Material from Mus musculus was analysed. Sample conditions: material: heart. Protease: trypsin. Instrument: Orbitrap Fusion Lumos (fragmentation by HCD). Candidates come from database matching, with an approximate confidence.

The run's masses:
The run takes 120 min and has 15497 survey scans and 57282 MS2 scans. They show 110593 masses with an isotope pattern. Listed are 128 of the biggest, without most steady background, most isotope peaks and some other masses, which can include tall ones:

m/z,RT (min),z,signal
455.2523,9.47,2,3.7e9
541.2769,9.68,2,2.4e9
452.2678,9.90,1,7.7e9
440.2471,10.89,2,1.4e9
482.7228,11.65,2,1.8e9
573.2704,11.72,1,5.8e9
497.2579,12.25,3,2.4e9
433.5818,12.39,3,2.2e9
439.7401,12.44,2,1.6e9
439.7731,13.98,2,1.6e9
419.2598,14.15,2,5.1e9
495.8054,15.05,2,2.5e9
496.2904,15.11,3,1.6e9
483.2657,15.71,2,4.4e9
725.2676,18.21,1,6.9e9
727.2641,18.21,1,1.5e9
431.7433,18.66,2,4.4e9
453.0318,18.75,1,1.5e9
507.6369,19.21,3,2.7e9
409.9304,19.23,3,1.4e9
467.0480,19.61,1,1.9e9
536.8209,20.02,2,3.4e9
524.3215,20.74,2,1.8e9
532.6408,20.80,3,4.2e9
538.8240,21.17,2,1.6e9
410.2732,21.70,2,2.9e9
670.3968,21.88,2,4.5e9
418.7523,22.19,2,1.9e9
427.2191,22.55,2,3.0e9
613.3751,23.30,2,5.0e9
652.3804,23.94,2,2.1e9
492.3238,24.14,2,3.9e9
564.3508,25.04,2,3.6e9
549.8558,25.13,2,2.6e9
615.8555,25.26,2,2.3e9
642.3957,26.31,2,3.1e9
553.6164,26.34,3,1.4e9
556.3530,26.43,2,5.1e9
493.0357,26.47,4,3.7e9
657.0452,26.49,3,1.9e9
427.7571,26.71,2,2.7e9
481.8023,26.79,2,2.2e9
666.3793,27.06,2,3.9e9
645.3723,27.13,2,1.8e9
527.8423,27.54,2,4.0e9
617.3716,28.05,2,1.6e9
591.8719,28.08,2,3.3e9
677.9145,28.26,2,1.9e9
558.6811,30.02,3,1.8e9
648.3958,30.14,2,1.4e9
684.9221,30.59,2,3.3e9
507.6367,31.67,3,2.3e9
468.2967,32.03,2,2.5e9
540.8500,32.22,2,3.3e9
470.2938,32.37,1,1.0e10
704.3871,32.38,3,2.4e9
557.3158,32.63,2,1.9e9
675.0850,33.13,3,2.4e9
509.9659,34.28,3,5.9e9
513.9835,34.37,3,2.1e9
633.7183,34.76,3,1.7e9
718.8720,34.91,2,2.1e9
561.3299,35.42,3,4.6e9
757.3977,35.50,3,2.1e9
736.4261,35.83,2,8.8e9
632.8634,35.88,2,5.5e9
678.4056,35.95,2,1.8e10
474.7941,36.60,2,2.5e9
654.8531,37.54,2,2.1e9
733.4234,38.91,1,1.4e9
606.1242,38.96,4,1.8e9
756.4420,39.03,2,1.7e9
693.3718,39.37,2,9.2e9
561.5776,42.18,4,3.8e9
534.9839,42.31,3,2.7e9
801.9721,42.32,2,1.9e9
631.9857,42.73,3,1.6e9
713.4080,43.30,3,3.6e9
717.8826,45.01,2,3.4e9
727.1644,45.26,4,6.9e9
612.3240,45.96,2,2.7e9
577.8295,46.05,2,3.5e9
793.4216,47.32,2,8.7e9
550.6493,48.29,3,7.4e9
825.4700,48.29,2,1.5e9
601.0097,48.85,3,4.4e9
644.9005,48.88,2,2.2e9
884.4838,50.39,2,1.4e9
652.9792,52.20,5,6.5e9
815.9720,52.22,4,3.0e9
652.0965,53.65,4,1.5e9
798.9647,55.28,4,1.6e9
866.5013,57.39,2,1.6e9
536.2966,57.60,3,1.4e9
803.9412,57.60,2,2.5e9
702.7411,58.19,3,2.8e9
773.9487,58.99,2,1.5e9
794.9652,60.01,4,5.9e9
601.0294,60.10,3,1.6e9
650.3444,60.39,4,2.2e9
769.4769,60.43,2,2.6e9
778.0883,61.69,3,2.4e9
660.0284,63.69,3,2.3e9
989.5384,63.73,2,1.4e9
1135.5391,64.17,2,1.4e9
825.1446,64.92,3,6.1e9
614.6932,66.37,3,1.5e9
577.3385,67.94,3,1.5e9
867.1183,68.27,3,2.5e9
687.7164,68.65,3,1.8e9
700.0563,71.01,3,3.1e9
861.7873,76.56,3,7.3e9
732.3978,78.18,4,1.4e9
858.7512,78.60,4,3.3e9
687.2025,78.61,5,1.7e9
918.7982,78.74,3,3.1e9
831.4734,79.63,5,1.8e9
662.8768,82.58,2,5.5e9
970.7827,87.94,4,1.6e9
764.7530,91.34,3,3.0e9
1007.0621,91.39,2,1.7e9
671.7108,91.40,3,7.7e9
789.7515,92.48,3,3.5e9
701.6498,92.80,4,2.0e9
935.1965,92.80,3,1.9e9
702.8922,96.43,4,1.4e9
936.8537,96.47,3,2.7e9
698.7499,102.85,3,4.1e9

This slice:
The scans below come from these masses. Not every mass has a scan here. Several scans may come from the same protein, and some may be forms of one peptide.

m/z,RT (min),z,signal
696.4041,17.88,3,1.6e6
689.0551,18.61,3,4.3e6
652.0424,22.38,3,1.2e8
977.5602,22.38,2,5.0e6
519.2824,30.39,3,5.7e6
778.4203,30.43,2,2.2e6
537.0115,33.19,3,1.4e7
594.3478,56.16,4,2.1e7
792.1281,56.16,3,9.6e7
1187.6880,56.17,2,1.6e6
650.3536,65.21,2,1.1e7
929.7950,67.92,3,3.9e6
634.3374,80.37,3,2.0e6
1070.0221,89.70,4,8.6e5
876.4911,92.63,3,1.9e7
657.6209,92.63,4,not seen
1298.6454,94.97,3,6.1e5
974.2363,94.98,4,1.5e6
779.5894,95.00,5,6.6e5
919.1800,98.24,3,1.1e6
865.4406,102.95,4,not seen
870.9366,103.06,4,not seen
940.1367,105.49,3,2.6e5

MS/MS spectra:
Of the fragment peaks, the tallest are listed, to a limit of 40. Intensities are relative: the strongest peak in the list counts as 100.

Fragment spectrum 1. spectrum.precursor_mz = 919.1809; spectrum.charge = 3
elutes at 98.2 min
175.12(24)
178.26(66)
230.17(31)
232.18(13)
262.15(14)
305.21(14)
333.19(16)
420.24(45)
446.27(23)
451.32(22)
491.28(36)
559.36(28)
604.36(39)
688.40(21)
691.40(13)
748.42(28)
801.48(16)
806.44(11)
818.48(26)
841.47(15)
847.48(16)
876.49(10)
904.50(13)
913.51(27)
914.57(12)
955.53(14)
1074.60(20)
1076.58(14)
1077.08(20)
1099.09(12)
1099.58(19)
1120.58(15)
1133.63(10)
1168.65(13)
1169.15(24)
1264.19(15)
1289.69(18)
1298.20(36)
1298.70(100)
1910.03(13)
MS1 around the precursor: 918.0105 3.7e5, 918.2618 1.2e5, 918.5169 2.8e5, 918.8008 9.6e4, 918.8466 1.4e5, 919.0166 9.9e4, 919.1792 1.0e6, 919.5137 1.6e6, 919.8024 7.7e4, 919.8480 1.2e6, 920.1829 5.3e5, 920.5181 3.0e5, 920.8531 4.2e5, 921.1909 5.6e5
Candidate: (+304.21)-DAISGVGTDEK(+304.21)C(+57.02)LIEILASR
Estimated confidence: 99%
Fragment ions:
175.12(24) y_1
178.26(66) ?
230.17(31) ?
232.18(13) ?
262.15(14) y_2
305.21(14) tag ion
333.19(16) y_3
420.24(45) b_1
446.27(23) y_4
451.32(22) ?
491.28(36) b_2
559.36(28) y_5
604.36(39) b_3
688.40(21) y_6
691.40(13) b_4
748.42(28) b_5
801.48(16) y_7
806.44(11) ?
818.48(26) y_11 2+
841.47(15) b_11 2+
847.48(16) b_6
876.49(10) ?
904.50(13) b_7
913.51(27) precursor-NH3 3+
914.57(12) y_8
955.53(14) ?
1074.60(20) y_9
1076.58(14) y_17 2+
1077.08(20) y_17 2+ isotope
1099.09(12) b_15 2+
1099.58(19) b_15 2+ isotope
1120.58(15) b_9
1133.63(10) ?
1168.65(13) y_19 2+
1169.15(24) y_19 2+ isotope
1264.19(15) ?
1289.69(18) ?
1298.20(36) ?
1298.70(100) ?
1910.03(13) ?

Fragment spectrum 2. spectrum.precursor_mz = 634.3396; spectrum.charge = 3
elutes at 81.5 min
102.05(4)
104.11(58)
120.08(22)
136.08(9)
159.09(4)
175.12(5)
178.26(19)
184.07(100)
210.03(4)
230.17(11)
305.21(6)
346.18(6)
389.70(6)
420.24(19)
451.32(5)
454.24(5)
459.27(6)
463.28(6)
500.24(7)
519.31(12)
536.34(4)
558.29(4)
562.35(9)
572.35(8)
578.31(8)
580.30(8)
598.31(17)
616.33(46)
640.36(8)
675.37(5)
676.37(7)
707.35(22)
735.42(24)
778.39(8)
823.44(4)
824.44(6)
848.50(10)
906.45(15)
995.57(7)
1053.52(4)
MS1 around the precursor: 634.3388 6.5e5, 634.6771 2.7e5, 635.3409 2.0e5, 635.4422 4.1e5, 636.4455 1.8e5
Candidate: (+304.21)-GTDEAQFIYILGNR
Estimated confidence: 99%
Fragment ions:
102.05(4) Imm-E
104.11(58) ?
120.08(22) Imm-F
136.08(9) Imm-Y
159.09(4) ?
175.12(5) y_1
178.26(19) ?
184.07(100) ?
210.03(4) ?
230.17(11) ?
305.21(6) tag ion
346.18(6) y_3
389.70(6) ?
420.24(19) ?
451.32(5) ?
454.24(5) ?
459.27(6) y_4
463.28(6) b_2
500.24(7) ?
519.31(12) ?
536.34(4) ?
558.29(4) ?
562.35(9) ?
572.35(8) y_5
578.31(8) b_3
580.30(8) ?
598.31(17) ?
616.33(46) ?
640.36(8) ?
675.37(5) ?
676.37(7) ?
707.35(22) b_4
735.42(24) y_6
778.39(8) b_5
823.44(4) ?
824.44(6) ?
848.50(10) y_7
906.45(15) b_6
995.57(7) y_8
1053.52(4) b_7

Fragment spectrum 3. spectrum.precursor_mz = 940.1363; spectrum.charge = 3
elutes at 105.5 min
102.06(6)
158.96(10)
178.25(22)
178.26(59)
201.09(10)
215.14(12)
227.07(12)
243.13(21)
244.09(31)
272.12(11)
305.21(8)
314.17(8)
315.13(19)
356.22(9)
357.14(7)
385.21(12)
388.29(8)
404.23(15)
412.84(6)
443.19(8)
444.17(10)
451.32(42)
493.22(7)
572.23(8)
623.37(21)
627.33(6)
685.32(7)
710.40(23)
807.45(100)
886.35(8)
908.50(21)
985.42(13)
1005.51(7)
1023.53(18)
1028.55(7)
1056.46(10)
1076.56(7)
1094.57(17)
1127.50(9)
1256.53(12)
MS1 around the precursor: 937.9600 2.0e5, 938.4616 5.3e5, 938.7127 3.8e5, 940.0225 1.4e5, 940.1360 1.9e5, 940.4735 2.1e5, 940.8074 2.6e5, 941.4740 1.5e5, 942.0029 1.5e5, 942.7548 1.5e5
Candidate: DQAQEDAQVAAEILEIADTPSGDK(+304.21)
Estimated confidence: 99%
Fragment ions:
102.06(6) Imm-E
158.96(10) ?
178.25(22) ?
178.26(59) ?
201.09(10) internal-AE
215.14(12) internal-EI-CO
227.07(12) b_2-NH3
243.13(21) internal-EI
244.09(31) b_2
272.12(11) internal-AAE
305.21(8) tag ion
314.17(8) internal-AEI
315.13(19) b_3
356.22(9) internal-EIL
357.14(7) internal-PSGD
385.21(12) internal-AAEI
388.29(8) ?
404.23(15) y_5 2+
412.84(6) ?
443.19(8) b_4
444.17(10) internal-AQED
451.32(42) y_1
493.22(7) ?
572.23(8) b_5
623.37(21) y_3
627.33(6) ?
685.32(7) ?
710.40(23) y_4
807.45(100) y_5
886.35(8) b_8
908.50(21) y_6
985.42(13) b_9
1005.51(7) y_7-H2O
1023.53(18) y_7
1028.55(7) ?
1056.46(10) b_10
1076.56(7) y_8-H2O
1094.57(17) y_8
1127.50(9) b_11
1256.53(12) b_12

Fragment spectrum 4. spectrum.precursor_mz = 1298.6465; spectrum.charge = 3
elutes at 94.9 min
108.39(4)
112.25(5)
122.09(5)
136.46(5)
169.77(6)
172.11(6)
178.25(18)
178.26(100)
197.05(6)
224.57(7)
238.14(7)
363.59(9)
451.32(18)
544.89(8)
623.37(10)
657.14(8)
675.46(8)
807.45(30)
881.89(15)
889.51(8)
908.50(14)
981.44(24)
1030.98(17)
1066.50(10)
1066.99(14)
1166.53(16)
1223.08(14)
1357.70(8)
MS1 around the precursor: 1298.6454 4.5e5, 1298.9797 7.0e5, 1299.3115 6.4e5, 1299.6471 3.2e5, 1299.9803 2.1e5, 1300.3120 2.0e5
Against scan 3, this peptide measures about 1075.53 Da heavier. Recurring here: scan 3's y_1, y_3, y_5 and y_6.
Candidate: (+304.21)-EEGGENRDQAQEDAQVAAEILEIADTPSGDK(+304.21)
Estimated confidence: 90%
Fragment ions:
108.39(4) ?
112.25(5) ?
122.09(5) ?
136.46(5) ?
169.77(6) ?
172.11(6) ?
178.25(18) ?
178.26(100) ?
197.05(6) ?
224.57(7) ?
238.14(7) ?
363.59(9) ?
451.32(18) y_1
544.89(8) ?
623.37(10) y_3
657.14(8) ?
675.46(8) ?
807.45(30) y_5
881.89(15) b_13 2+
889.51(8) ?
908.50(14) y_6
981.44(24) b_15 2+
1030.98(17) b_16 2+
1066.50(10) b_17 2+
1066.99(14) ?
1166.53(16) b_19 2+
1223.08(14) b_20 2+
1357.70(8) ?

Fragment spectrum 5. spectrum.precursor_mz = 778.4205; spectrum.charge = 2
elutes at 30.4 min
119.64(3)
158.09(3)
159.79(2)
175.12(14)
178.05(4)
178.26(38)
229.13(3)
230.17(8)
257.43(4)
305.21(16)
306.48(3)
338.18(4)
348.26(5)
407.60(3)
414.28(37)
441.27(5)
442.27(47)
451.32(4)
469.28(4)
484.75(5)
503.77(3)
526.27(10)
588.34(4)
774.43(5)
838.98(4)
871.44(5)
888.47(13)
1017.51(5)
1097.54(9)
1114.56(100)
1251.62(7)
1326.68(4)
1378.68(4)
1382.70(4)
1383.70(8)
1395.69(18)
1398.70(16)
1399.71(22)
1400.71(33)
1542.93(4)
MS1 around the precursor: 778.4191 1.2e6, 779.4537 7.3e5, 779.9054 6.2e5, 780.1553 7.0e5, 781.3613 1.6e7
Candidate: (+304.21)-HPENWTLQAR
Estimated confidence: 99%
Fragment ions:
119.64(3) ?
158.09(3) y_1-NH3
159.79(2) ?
175.12(14) y_1
178.05(4) ?
178.26(38) ?
229.13(3) y_2-NH3
230.17(8) ?
257.43(4) ?
305.21(16) tag ion
306.48(3) ?
338.18(4) ?
348.26(5) ?
407.60(3) ?
414.28(37) a_1
441.27(5) ?
442.27(47) b_1
451.32(4) ?
469.28(4) y_4-H2O
484.75(5) b_5 2+
503.77(3) ?
526.27(10) b_6-H2O 2+
588.34(4) y_5
774.43(5) y_6
838.98(4) ?
871.44(5) y_7-NH3
888.47(13) y_7
1017.51(5) y_8
1097.54(9) y_9-NH3
1114.56(100) y_9
1251.62(7) ?
1326.68(4) ?
1378.68(4) ?
1382.70(4) ?
1383.70(8) ?
1395.69(18) ?
1398.70(16) ?
1399.71(22) ?
1400.71(33) ?
1542.93(4) ?

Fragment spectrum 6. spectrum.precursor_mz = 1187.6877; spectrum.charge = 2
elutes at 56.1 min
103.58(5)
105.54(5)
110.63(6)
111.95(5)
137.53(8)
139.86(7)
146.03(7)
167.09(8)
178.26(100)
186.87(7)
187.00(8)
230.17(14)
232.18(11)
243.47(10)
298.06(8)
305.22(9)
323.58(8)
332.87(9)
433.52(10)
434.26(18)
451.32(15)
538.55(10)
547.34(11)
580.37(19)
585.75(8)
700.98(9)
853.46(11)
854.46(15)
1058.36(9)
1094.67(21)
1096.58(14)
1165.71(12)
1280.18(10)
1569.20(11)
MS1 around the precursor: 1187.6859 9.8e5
Candidate: (+304.21)-EIK(+304.21)DAISGVGTDEK(+304.21)
Estimated confidence: 99%
Fragment ions:
103.58(5) ?
105.54(5) ?
110.63(6) ?
111.95(5) ?
137.53(8) ?
139.86(7) ?
146.03(7) ?
167.09(8) ?
178.26(100) ?
186.87(7) ?
187.00(8) ?
230.17(14) ?
232.18(11) ?
243.47(10) ?
298.06(8) ?
305.22(9) tag ion
323.58(8) ?
332.87(9) ?
433.52(10) ?
434.26(18) b_1
451.32(15) y_1
538.55(10) ?
547.34(11) b_2
580.37(19) y_2
585.75(8) ?
700.98(9) ?
853.46(11) y_5
854.46(15) ?
1058.36(9) ?
1094.67(21) b_4
1096.58(14) y_8
1165.71(12) b_5
1280.18(10) ?
1569.20(11) ?

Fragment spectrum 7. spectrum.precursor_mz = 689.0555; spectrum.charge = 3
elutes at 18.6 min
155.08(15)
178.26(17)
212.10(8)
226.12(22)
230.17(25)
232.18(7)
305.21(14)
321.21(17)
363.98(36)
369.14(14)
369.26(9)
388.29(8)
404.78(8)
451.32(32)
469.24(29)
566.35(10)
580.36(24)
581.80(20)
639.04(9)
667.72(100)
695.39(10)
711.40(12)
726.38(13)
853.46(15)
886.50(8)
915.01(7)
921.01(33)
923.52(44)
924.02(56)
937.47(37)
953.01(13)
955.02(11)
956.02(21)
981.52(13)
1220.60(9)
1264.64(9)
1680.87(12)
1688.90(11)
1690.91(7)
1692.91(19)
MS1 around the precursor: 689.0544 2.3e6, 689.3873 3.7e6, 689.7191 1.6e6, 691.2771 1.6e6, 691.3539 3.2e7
Candidate: (+304.21)-K(+304.21)AM(+15.99)EGAGTDEK(+304.21)
Estimated confidence: 90%
Fragment ions:
155.08(15) ?
178.26(17) ?
212.10(8) ?
226.12(22) ?
230.17(25) ?
232.18(7) ?
305.21(14) tag ion
321.21(17) ?
363.98(36) ?
369.14(14) ?
369.26(9) b_1 2+
388.29(8) ?
404.78(8) b_2 2+
451.32(32) y_1
469.24(29) ?
566.35(10) ?
580.36(24) y_2
581.80(20) ?
639.04(9) ?
667.72(100) precursor-CH4SO 3+
695.39(10) y_3
711.40(12) ?
726.38(13) ?
853.46(15) y_5
886.50(8) ?
915.01(7) ?
921.01(33) ?
923.52(44) ?
924.02(56) ?
937.47(37) ?
953.01(13) ?
955.02(11) ?
956.02(21) ?
981.52(13) y_7
1220.60(9) ?
1264.64(9) y_10-CH4SO
1680.87(12) ?
1688.90(11) ?
1690.91(7) ?
1692.91(19) ?

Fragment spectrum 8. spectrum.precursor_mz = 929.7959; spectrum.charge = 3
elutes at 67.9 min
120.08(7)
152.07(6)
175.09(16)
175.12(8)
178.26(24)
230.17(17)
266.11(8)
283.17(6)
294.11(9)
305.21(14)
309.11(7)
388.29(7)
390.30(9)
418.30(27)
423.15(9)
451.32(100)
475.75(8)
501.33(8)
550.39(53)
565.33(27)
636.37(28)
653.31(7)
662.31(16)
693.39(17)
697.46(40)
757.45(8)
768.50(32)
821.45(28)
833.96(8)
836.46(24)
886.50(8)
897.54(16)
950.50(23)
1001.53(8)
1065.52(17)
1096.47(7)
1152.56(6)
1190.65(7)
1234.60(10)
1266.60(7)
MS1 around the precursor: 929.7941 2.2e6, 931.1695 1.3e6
Candidate: (+304.21)-TDRGTDDSPK(+304.21)NSQ(+0.98)EDLQDR selected as M+1
Estimated confidence: 20%
Lower-ranked matches: (+304.21)-TDRGTDDSPK(+304.21)N(+0.98)SQEDLQDR selected as M+1 (15%); (+304.21)-TDRGTDDSPK(+304.21)NSQEDLQ(+0.98)DR selected as M+1 (15%)
Fragment ions (best match):
120.08(7) ?
152.07(6) ?
175.09(16) ?
175.12(8) y_1
178.26(24) ?
230.17(17) ?
266.11(8) ?
283.17(6) ?
294.11(9) ?
305.21(14) tag ion
309.11(7) ?
388.29(7) ?
390.30(9) ?
418.30(27) ?
423.15(9) ?
451.32(100) ?
475.75(8) b_6 2+
501.33(8) ?
550.39(53) ?
565.33(27) ?
636.37(28) ?
653.31(7) ?
662.31(16) ?
693.39(17) ?
697.46(40) ?
757.45(8) ?
768.50(32) ?
821.45(28) ?
833.96(8) ?
836.46(24) ?
886.50(8) ?
897.54(16) ?
950.50(23) b_6
1001.53(8) ?
1065.52(17) b_7
1096.47(7) ?
1152.56(6) b_8
1190.65(7) ?
1234.60(10) ?
1266.60(7) ?

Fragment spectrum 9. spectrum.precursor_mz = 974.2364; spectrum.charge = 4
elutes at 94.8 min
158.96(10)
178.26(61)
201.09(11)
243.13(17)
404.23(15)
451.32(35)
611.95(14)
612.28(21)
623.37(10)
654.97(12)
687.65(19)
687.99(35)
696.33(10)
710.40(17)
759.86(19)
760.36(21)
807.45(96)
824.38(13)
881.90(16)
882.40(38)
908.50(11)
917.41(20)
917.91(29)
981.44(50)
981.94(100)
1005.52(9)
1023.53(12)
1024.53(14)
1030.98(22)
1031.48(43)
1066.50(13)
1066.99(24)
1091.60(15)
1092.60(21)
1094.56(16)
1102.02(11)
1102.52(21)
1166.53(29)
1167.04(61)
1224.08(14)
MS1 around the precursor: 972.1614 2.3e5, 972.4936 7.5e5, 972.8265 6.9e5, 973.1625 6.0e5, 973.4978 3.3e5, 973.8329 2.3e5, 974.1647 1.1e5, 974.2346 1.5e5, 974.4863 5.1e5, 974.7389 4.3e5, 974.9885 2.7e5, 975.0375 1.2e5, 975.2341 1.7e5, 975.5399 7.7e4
The same neutral mass as scan 4, at another charge and at about the same time. Shared peaks include that scan's b_15 2+, b_16 2+, b_17 2+, b_19 2+, y_1, y_3, y_5 and y_6.
Candidate: (+304.21)-EEGGENRDQAQEDAQVAAEILEIADTPSGDK(+304.21)
Estimated confidence: 99%
Fragment ions:
158.96(10) ?
178.26(61) ?
201.09(11) internal-AE
243.13(17) internal-EI
404.23(15) y_5 2+
451.32(35) y_1
611.95(14) ?
612.28(21) ?
623.37(10) y_3
654.97(12) ?
687.65(19) ?
687.99(35) ?
696.33(10) ?
710.40(17) y_4
759.86(19) b_11 2+
760.36(21) b_11 2+ isotope
807.45(96) y_5
824.38(13) b_12 2+
881.90(16) b_13 2+
882.40(38) ?
908.50(11) y_6
917.41(20) b_14 2+
917.91(29) b_14 2+ isotope
981.44(50) b_15 2+
981.94(100) b_15 2+ isotope
1005.52(9) y_7-H2O
1023.53(12) y_7
1024.53(14) y_7 isotope
1030.98(22) b_16 2+
1031.48(43) b_16 2+ isotope
1066.50(13) b_17 2+
1066.99(24) b_17 2+ isotope
1091.60(15) ?
1092.60(21) ?
1094.56(16) y_8
1102.02(11) b_18 2+
1102.52(21) b_18 2+ isotope
1166.53(29) b_19 2+
1167.04(61) b_19 2+ isotope
1224.08(14) ?

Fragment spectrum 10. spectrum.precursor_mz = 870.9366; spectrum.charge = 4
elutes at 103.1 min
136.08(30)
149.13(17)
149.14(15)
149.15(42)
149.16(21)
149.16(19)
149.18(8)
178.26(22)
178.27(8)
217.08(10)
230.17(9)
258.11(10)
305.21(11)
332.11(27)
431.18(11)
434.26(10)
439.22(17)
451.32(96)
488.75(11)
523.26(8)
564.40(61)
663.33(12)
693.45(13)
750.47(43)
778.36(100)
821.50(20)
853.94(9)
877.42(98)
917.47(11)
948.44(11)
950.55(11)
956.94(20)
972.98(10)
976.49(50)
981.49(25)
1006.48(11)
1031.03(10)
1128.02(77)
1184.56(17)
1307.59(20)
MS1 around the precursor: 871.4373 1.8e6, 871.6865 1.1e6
Candidate: (+304.21)-ENDDVVSEDLVQQDVQDLYEAGELK(+304.21) with a sodium ion in place of a proton (+21.982 Da); the site is not settled
Estimated confidence: 90%
Fragment ions:
136.08(30) Imm-Y
149.13(17) ?
149.14(15) ?
149.15(42) ?
149.16(21) ?
149.16(19) ?
149.18(8) ?
178.26(22) ?
178.27(8) ?
217.08(10) internal-SE
230.17(9) ?
258.11(10) internal-EAG
305.21(11) tag ion
332.11(27) internal-SED
431.18(11) internal-VSED
434.26(10) b_1
439.22(17) ?
451.32(96) y_1
488.75(11) ?
523.26(8) ?
564.40(61) y_2
663.33(12) b_3
693.45(13) y_3
750.47(43) y_4
778.36(100) b_4
821.50(20) y_5
853.94(9) ?
877.42(98) b_5
917.47(11) y_13 2+
948.44(11) ?
950.55(11) y_6
956.94(20) ?
972.98(10) y_14-NH3 2+
976.49(50) b_6
981.49(25) y_14 2+
1006.48(11) ?
1031.03(10) y_15 2+
1128.02(77) ?
1184.56(17) ?
1307.59(20) b_9

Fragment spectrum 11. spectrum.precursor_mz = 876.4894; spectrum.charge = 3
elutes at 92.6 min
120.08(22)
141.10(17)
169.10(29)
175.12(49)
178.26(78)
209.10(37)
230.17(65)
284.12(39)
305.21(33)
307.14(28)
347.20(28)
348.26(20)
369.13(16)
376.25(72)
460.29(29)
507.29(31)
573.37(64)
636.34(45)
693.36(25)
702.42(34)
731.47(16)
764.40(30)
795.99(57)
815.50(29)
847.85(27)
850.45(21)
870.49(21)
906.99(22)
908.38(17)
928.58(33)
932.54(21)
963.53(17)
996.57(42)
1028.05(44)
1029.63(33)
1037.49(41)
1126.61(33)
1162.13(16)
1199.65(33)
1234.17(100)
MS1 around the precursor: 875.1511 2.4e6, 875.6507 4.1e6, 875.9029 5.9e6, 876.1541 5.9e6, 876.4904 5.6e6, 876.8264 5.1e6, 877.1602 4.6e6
Candidate: (+304.21)-AMEGAGTDEK(+304.21)TLIEILATR
Estimated confidence: 99%
Fragment ions:
120.08(22) ?
141.10(17) ?
169.10(29) ?
175.12(49) y_1
178.26(78) ?
209.10(37) ?
230.17(65) ?
284.12(39) ?
305.21(33) tag ion
307.14(28) ?
347.20(28) y_3
348.26(20) a_1
369.13(16) ?
376.25(72) b_1
460.29(29) y_4
507.29(31) b_2
573.37(64) y_5
636.34(45) b_3
693.36(25) b_4
702.42(34) y_6
731.47(16) y_10 2+
764.40(30) b_5
795.99(57) y_11 2+
815.50(29) y_7
847.85(27) ?
850.45(21) b_11 2+
870.49(21) precursor-H2O 3+
906.99(22) b_12 2+
908.38(17) ?
928.58(33) y_8
932.54(21) y_14 2+
963.53(17) b_13 2+
996.57(42) y_16 2+
1028.05(44) b_14 2+
1029.63(33) y_9
1037.49(41) b_8
1126.61(33) y_18 2+
1162.13(16) ?
1199.65(33) ?
1234.17(100) ?

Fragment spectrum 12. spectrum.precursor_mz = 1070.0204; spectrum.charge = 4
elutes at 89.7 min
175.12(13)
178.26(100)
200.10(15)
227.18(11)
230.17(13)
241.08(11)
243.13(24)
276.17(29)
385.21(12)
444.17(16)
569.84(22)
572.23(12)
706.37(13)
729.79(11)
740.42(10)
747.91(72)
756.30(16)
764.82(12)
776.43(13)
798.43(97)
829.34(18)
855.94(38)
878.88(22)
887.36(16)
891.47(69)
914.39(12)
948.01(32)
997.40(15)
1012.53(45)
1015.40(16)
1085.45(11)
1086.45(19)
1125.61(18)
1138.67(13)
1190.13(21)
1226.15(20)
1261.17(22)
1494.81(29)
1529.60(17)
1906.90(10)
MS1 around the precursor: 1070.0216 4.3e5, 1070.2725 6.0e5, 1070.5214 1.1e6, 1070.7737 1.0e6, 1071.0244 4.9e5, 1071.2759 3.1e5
Candidate: EEGGENRDQAQEDAQVAAEILEIADTPSGDK(+304.21)TSLETR
Estimated confidence: 99%
Fragment ions:
175.12(13) y_1
178.26(100) ?
200.10(15) internal-QA
227.18(11) internal-IL
230.17(13) ?
241.08(11) b_2-H2O
243.13(24) internal-EI
276.17(29) y_2
385.21(12) internal-AAEI
444.17(16) b_8 2+
569.84(22) y_7 2+
572.23(12) ?
706.37(13) y_6
729.79(11) b_13 2+
740.42(10) ?
747.91(72) y_11 2+
756.30(16) b_14-H2O 2+
764.82(12) ?
776.43(13) ?
798.43(97) y_12 2+
829.34(18) b_15 2+
855.94(38) y_13 2+
878.88(22) b_16 2+
887.36(16) b_8
891.47(69) y_14 2+
914.39(12) b_17 2+
948.01(32) y_15 2+
997.40(15) b_9-H2O
1012.53(45) y_16 2+
1015.40(16) b_9
1085.45(11) ?
1086.45(19) b_10
1125.61(18) y_18 2+
1138.67(13) y_7
1190.13(21) y_19 2+
1226.15(20) ?
1261.17(22) y_21 2+
1494.81(29) y_11
1529.60(17) b_14
1906.90(10) ?

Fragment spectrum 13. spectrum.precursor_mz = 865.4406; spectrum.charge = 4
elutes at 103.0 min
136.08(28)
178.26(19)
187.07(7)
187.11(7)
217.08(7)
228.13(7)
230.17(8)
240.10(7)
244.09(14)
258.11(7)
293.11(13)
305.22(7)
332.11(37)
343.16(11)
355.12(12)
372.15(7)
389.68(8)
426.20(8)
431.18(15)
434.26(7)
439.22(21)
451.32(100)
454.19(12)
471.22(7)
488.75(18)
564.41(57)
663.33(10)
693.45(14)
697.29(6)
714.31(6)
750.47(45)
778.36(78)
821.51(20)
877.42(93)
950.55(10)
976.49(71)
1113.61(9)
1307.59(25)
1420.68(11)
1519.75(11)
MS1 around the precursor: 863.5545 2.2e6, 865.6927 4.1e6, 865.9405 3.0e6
Against scan 10, this peptide measures about 21.98 Da lighter. The peaks in common include scan 10's b_6, b_9, y_1, y_2, y_3, y_4, y_5 and y_6.
Candidate: (+304.21)-ENDDVVSEDLVQQDVQDLYEAGELK(+304.21)
Estimated confidence: 99%
Fragment ions:
136.08(28) Imm-Y
178.26(19) ?
187.07(7) internal-GE
187.11(7) internal-VS
217.08(7) internal-SE
228.13(7) internal-VQ
230.17(8) ?
240.10(7) internal-EAG-H2O
244.09(14) internal-QD
258.11(7) internal-EAG
293.11(13) internal-YE
305.22(7) tag ion
332.11(37) internal-SED
343.16(11) internal-QDV
355.12(12) ?
372.15(7) internal-QQD
389.68(8) ?
426.20(8) ?
431.18(15) internal-VSED
434.26(7) b_1
439.22(21) ?
451.32(100) y_1
454.19(12) ?
471.22(7) internal-VQQD
488.75(18) ?
564.41(57) y_2
663.33(10) b_3
693.45(14) y_3
697.29(6) ?
714.31(6) ?
750.47(45) y_4
778.36(78) b_4
821.51(20) y_5
877.42(93) b_5
950.55(10) y_6
976.49(71) b_6
1113.61(9) y_7
1307.59(25) b_9
1420.68(11) b_10
1519.75(11) b_11

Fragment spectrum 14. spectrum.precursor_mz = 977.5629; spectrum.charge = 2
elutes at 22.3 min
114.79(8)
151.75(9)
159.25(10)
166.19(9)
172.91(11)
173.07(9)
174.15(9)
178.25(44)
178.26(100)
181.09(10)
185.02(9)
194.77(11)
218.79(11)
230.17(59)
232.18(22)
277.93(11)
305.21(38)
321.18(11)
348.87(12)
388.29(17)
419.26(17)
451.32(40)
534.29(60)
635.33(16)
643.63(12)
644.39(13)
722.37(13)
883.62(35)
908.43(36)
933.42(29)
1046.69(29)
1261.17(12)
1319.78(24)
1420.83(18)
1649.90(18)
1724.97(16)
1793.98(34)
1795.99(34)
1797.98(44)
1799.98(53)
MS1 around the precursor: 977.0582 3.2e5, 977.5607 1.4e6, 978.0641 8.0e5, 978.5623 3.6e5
Candidate: (+304.21)-NDTSGEYK(+304.21)K(+304.21)
Estimated confidence: 99%
Fragment ions:
114.79(8) ?
151.75(9) ?
159.25(10) ?
166.19(9) ?
172.91(11) ?
173.07(9) ?
174.15(9) ?
178.25(44) ?
178.26(100) ?
181.09(10) ?
185.02(9) ?
194.77(11) ?
218.79(11) ?
230.17(59) ?
232.18(22) ?
277.93(11) ?
305.21(38) tag ion
321.18(11) ?
348.87(12) ?
388.29(17) ?
419.26(17) b_1
451.32(40) y_1
534.29(60) b_2
635.33(16) b_3
643.63(12) ?
644.39(13) ?
722.37(13) b_4
883.62(35) y_2
908.43(36) b_6
933.42(29) ?
1046.69(29) y_3
1261.17(12) ?
1319.78(24) y_6
1420.83(18) y_7
1649.90(18) ?
1724.97(16) ?
1793.98(34) ?
1795.99(34) ?
1797.98(44) ?
1799.98(53) ?

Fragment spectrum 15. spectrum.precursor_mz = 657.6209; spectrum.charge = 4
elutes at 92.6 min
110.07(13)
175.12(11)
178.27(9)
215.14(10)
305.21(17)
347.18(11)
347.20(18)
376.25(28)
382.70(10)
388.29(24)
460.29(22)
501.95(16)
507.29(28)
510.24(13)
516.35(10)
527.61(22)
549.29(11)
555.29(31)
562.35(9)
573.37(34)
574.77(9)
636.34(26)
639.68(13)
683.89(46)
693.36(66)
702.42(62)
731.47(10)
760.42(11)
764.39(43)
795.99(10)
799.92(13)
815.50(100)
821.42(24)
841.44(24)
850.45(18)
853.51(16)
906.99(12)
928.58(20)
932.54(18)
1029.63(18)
The same neutral mass as scan 11, at another charge and at about the same time. Shared peaks include that scan's y_5, y_6, y_7, y_8, y_9, y_10 2+, y_11 2+ and y_14 2+.
Candidate: (+304.21)-AMEGAGTDEK(+304.21)TLIEILATR
Estimated confidence: 99%
Fragment ions:
110.07(13) ?
175.12(11) y_1
178.27(9) ?
215.14(10) internal-TL
305.21(17) tag ion
347.18(11) ?
347.20(18) y_3
376.25(28) b_1
382.70(10) ?
388.29(24) ?
460.29(22) y_4
501.95(16) ?
507.29(28) b_2
510.24(13) ?
516.35(10) ?
527.61(22) ?
549.29(11) ?
555.29(31) ?
562.35(9) internal-EK(+304.21)
573.37(34) y_5
574.77(9) ?
636.34(26) b_3
639.68(13) ?
683.89(46) ?
693.36(66) b_4
702.42(62) y_6
731.47(10) y_10 2+
760.42(11) ?
764.39(43) b_5
795.99(10) y_11 2+
799.92(13) b_10 2+
815.50(100) y_7
821.42(24) b_6
841.44(24) b_11-H2O 2+
850.45(18) b_11 2+
853.51(16) y_12 2+
906.99(12) b_12 2+
928.58(20) y_8
932.54(18) y_14 2+
1029.63(18) y_9

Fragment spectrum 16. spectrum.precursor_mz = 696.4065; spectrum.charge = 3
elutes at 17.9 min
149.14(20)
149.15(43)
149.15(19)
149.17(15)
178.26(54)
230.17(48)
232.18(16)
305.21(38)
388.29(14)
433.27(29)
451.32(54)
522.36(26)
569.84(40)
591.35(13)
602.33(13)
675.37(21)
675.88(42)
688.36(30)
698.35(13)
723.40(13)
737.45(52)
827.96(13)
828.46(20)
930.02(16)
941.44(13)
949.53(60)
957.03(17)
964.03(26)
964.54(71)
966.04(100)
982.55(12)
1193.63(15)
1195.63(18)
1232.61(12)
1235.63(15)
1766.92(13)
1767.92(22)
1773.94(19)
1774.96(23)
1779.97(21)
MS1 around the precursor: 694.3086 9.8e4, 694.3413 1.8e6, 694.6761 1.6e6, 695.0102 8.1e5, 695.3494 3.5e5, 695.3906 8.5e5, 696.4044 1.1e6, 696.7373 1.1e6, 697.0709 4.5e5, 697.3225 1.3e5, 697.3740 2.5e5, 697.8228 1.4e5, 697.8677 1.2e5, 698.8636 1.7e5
Candidate: (+304.21)-QGESK(+304.21)PDSQAK(+304.21)
Estimated confidence: 99%
Fragment ions:
149.14(20) ?
149.15(43) ?
149.15(19) ?
149.17(15) ?
178.26(54) ?
230.17(48) ?
232.18(16) ?
305.21(38) tag ion
388.29(14) ?
433.27(29) b_1
451.32(54) y_1
522.36(26) y_2
569.84(40) b_5 2+
591.35(13) ?
602.33(13) ?
675.37(21) ?
675.88(42) b_7 2+
688.36(30) b_4-H2O
698.35(13) ?
723.40(13) ?
737.45(52) y_4
827.96(13) y_10 2+
828.46(20) y_10 2+ isotope
930.02(16) ?
941.44(13) ?
949.53(60) y_6
957.03(17) ?
964.03(26) ?
964.54(71) ?
966.04(100) ?
982.55(12) ?
1193.63(15) ?
1195.63(18) ?
1232.61(12) ?
1235.63(15) ?
1766.92(13) ?
1767.92(22) ?
1773.94(19) ?
1774.96(23) ?
1779.97(21) ?

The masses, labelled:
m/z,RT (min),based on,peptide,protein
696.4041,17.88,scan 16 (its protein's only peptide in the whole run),(+304.21)-QGESK(+304.21)PDSQAK(+304.21),Tceal3 (or a close relative) (rests on one peptide)
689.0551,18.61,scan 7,(+304.21)-K(+304.21)AM(+15.99)EGAGTDEK(+304.21),Anxa6
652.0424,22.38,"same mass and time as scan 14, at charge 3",(+304.21)-NDTSGEYK(+304.21)K(+304.21),Anxa6
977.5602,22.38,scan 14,(+304.21)-NDTSGEYK(+304.21)K(+304.21),Anxa6
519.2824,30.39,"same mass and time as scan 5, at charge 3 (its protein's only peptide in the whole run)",(+304.21)-HPENWTLQAR,Uncharacterized protein (Q3UM69) (rests on one peptide)
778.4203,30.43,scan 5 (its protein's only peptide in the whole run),(+304.21)-HPENWTLQAR,Uncharacterized protein (Q3UM69) (rests on one peptide)
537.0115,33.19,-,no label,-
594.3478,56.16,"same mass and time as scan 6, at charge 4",(+304.21)-EIK(+304.21)DAISGVGTDEK(+304.21),Anxa6
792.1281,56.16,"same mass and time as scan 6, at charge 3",(+304.21)-EIK(+304.21)DAISGVGTDEK(+304.21),Anxa6
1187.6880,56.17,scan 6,(+304.21)-EIK(+304.21)DAISGVGTDEK(+304.21),Anxa6
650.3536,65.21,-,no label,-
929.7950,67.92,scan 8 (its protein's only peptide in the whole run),(+304.21)-TDRGTDDSPK(+304.21)NSQ(+0.98)EDLQDR selected as M+1 (only a guess),"Tceal3 (or a close relative), if the peptide is right (rests on one peptide)"
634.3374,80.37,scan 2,(+304.21)-GTDEAQFIYILGNR,Anxa6
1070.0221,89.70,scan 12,EEGGENRDQAQEDAQVAAEILEIADTPSGDK(+304.21)TSLETR,Anxa6
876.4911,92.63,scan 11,(+304.21)-AMEGAGTDEK(+304.21)TLIEILATR,Anxa6
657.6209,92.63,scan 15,(+304.21)-AMEGAGTDEK(+304.21)TLIEILATR,Anxa6
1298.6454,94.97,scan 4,(+304.21)-EEGGENRDQAQEDAQVAAEILEIADTPSGDK(+304.21),Anxa6
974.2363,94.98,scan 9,(+304.21)-EEGGENRDQAQEDAQVAAEILEIADTPSGDK(+304.21),Anxa6
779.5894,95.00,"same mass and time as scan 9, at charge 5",(+304.21)-EEGGENRDQAQEDAQVAAEILEIADTPSGDK(+304.21),Anxa6
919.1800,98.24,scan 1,(+304.21)-DAISGVGTDEK(+304.21)C(+57.02)LIEILASR,Anxa6
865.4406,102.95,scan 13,(+304.21)-ENDDVVSEDLVQQDVQDLYEAGELK(+304.21),Anxa6
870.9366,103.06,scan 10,"(+304.21)-ENDDVVSEDLVQQDVQDLYEAGELK(+304.21) plus a sodium ion in place of a proton (+21.982 Da), site not determined",Anxa6
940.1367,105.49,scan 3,DQAQEDAQVAAEILEIADTPSGDK(+304.21),Anxa6

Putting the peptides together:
- Scans 1, 2, 3, 4, 6, 7, 9, 10, 11, 12, 13, 14 and 15: 10 peptides of Annexin A6 (Anxa6, P14824). These scans cover residues 100-122, 167-191, 193-206, 307-315, 446-465 and 510-546 of its 673 residues.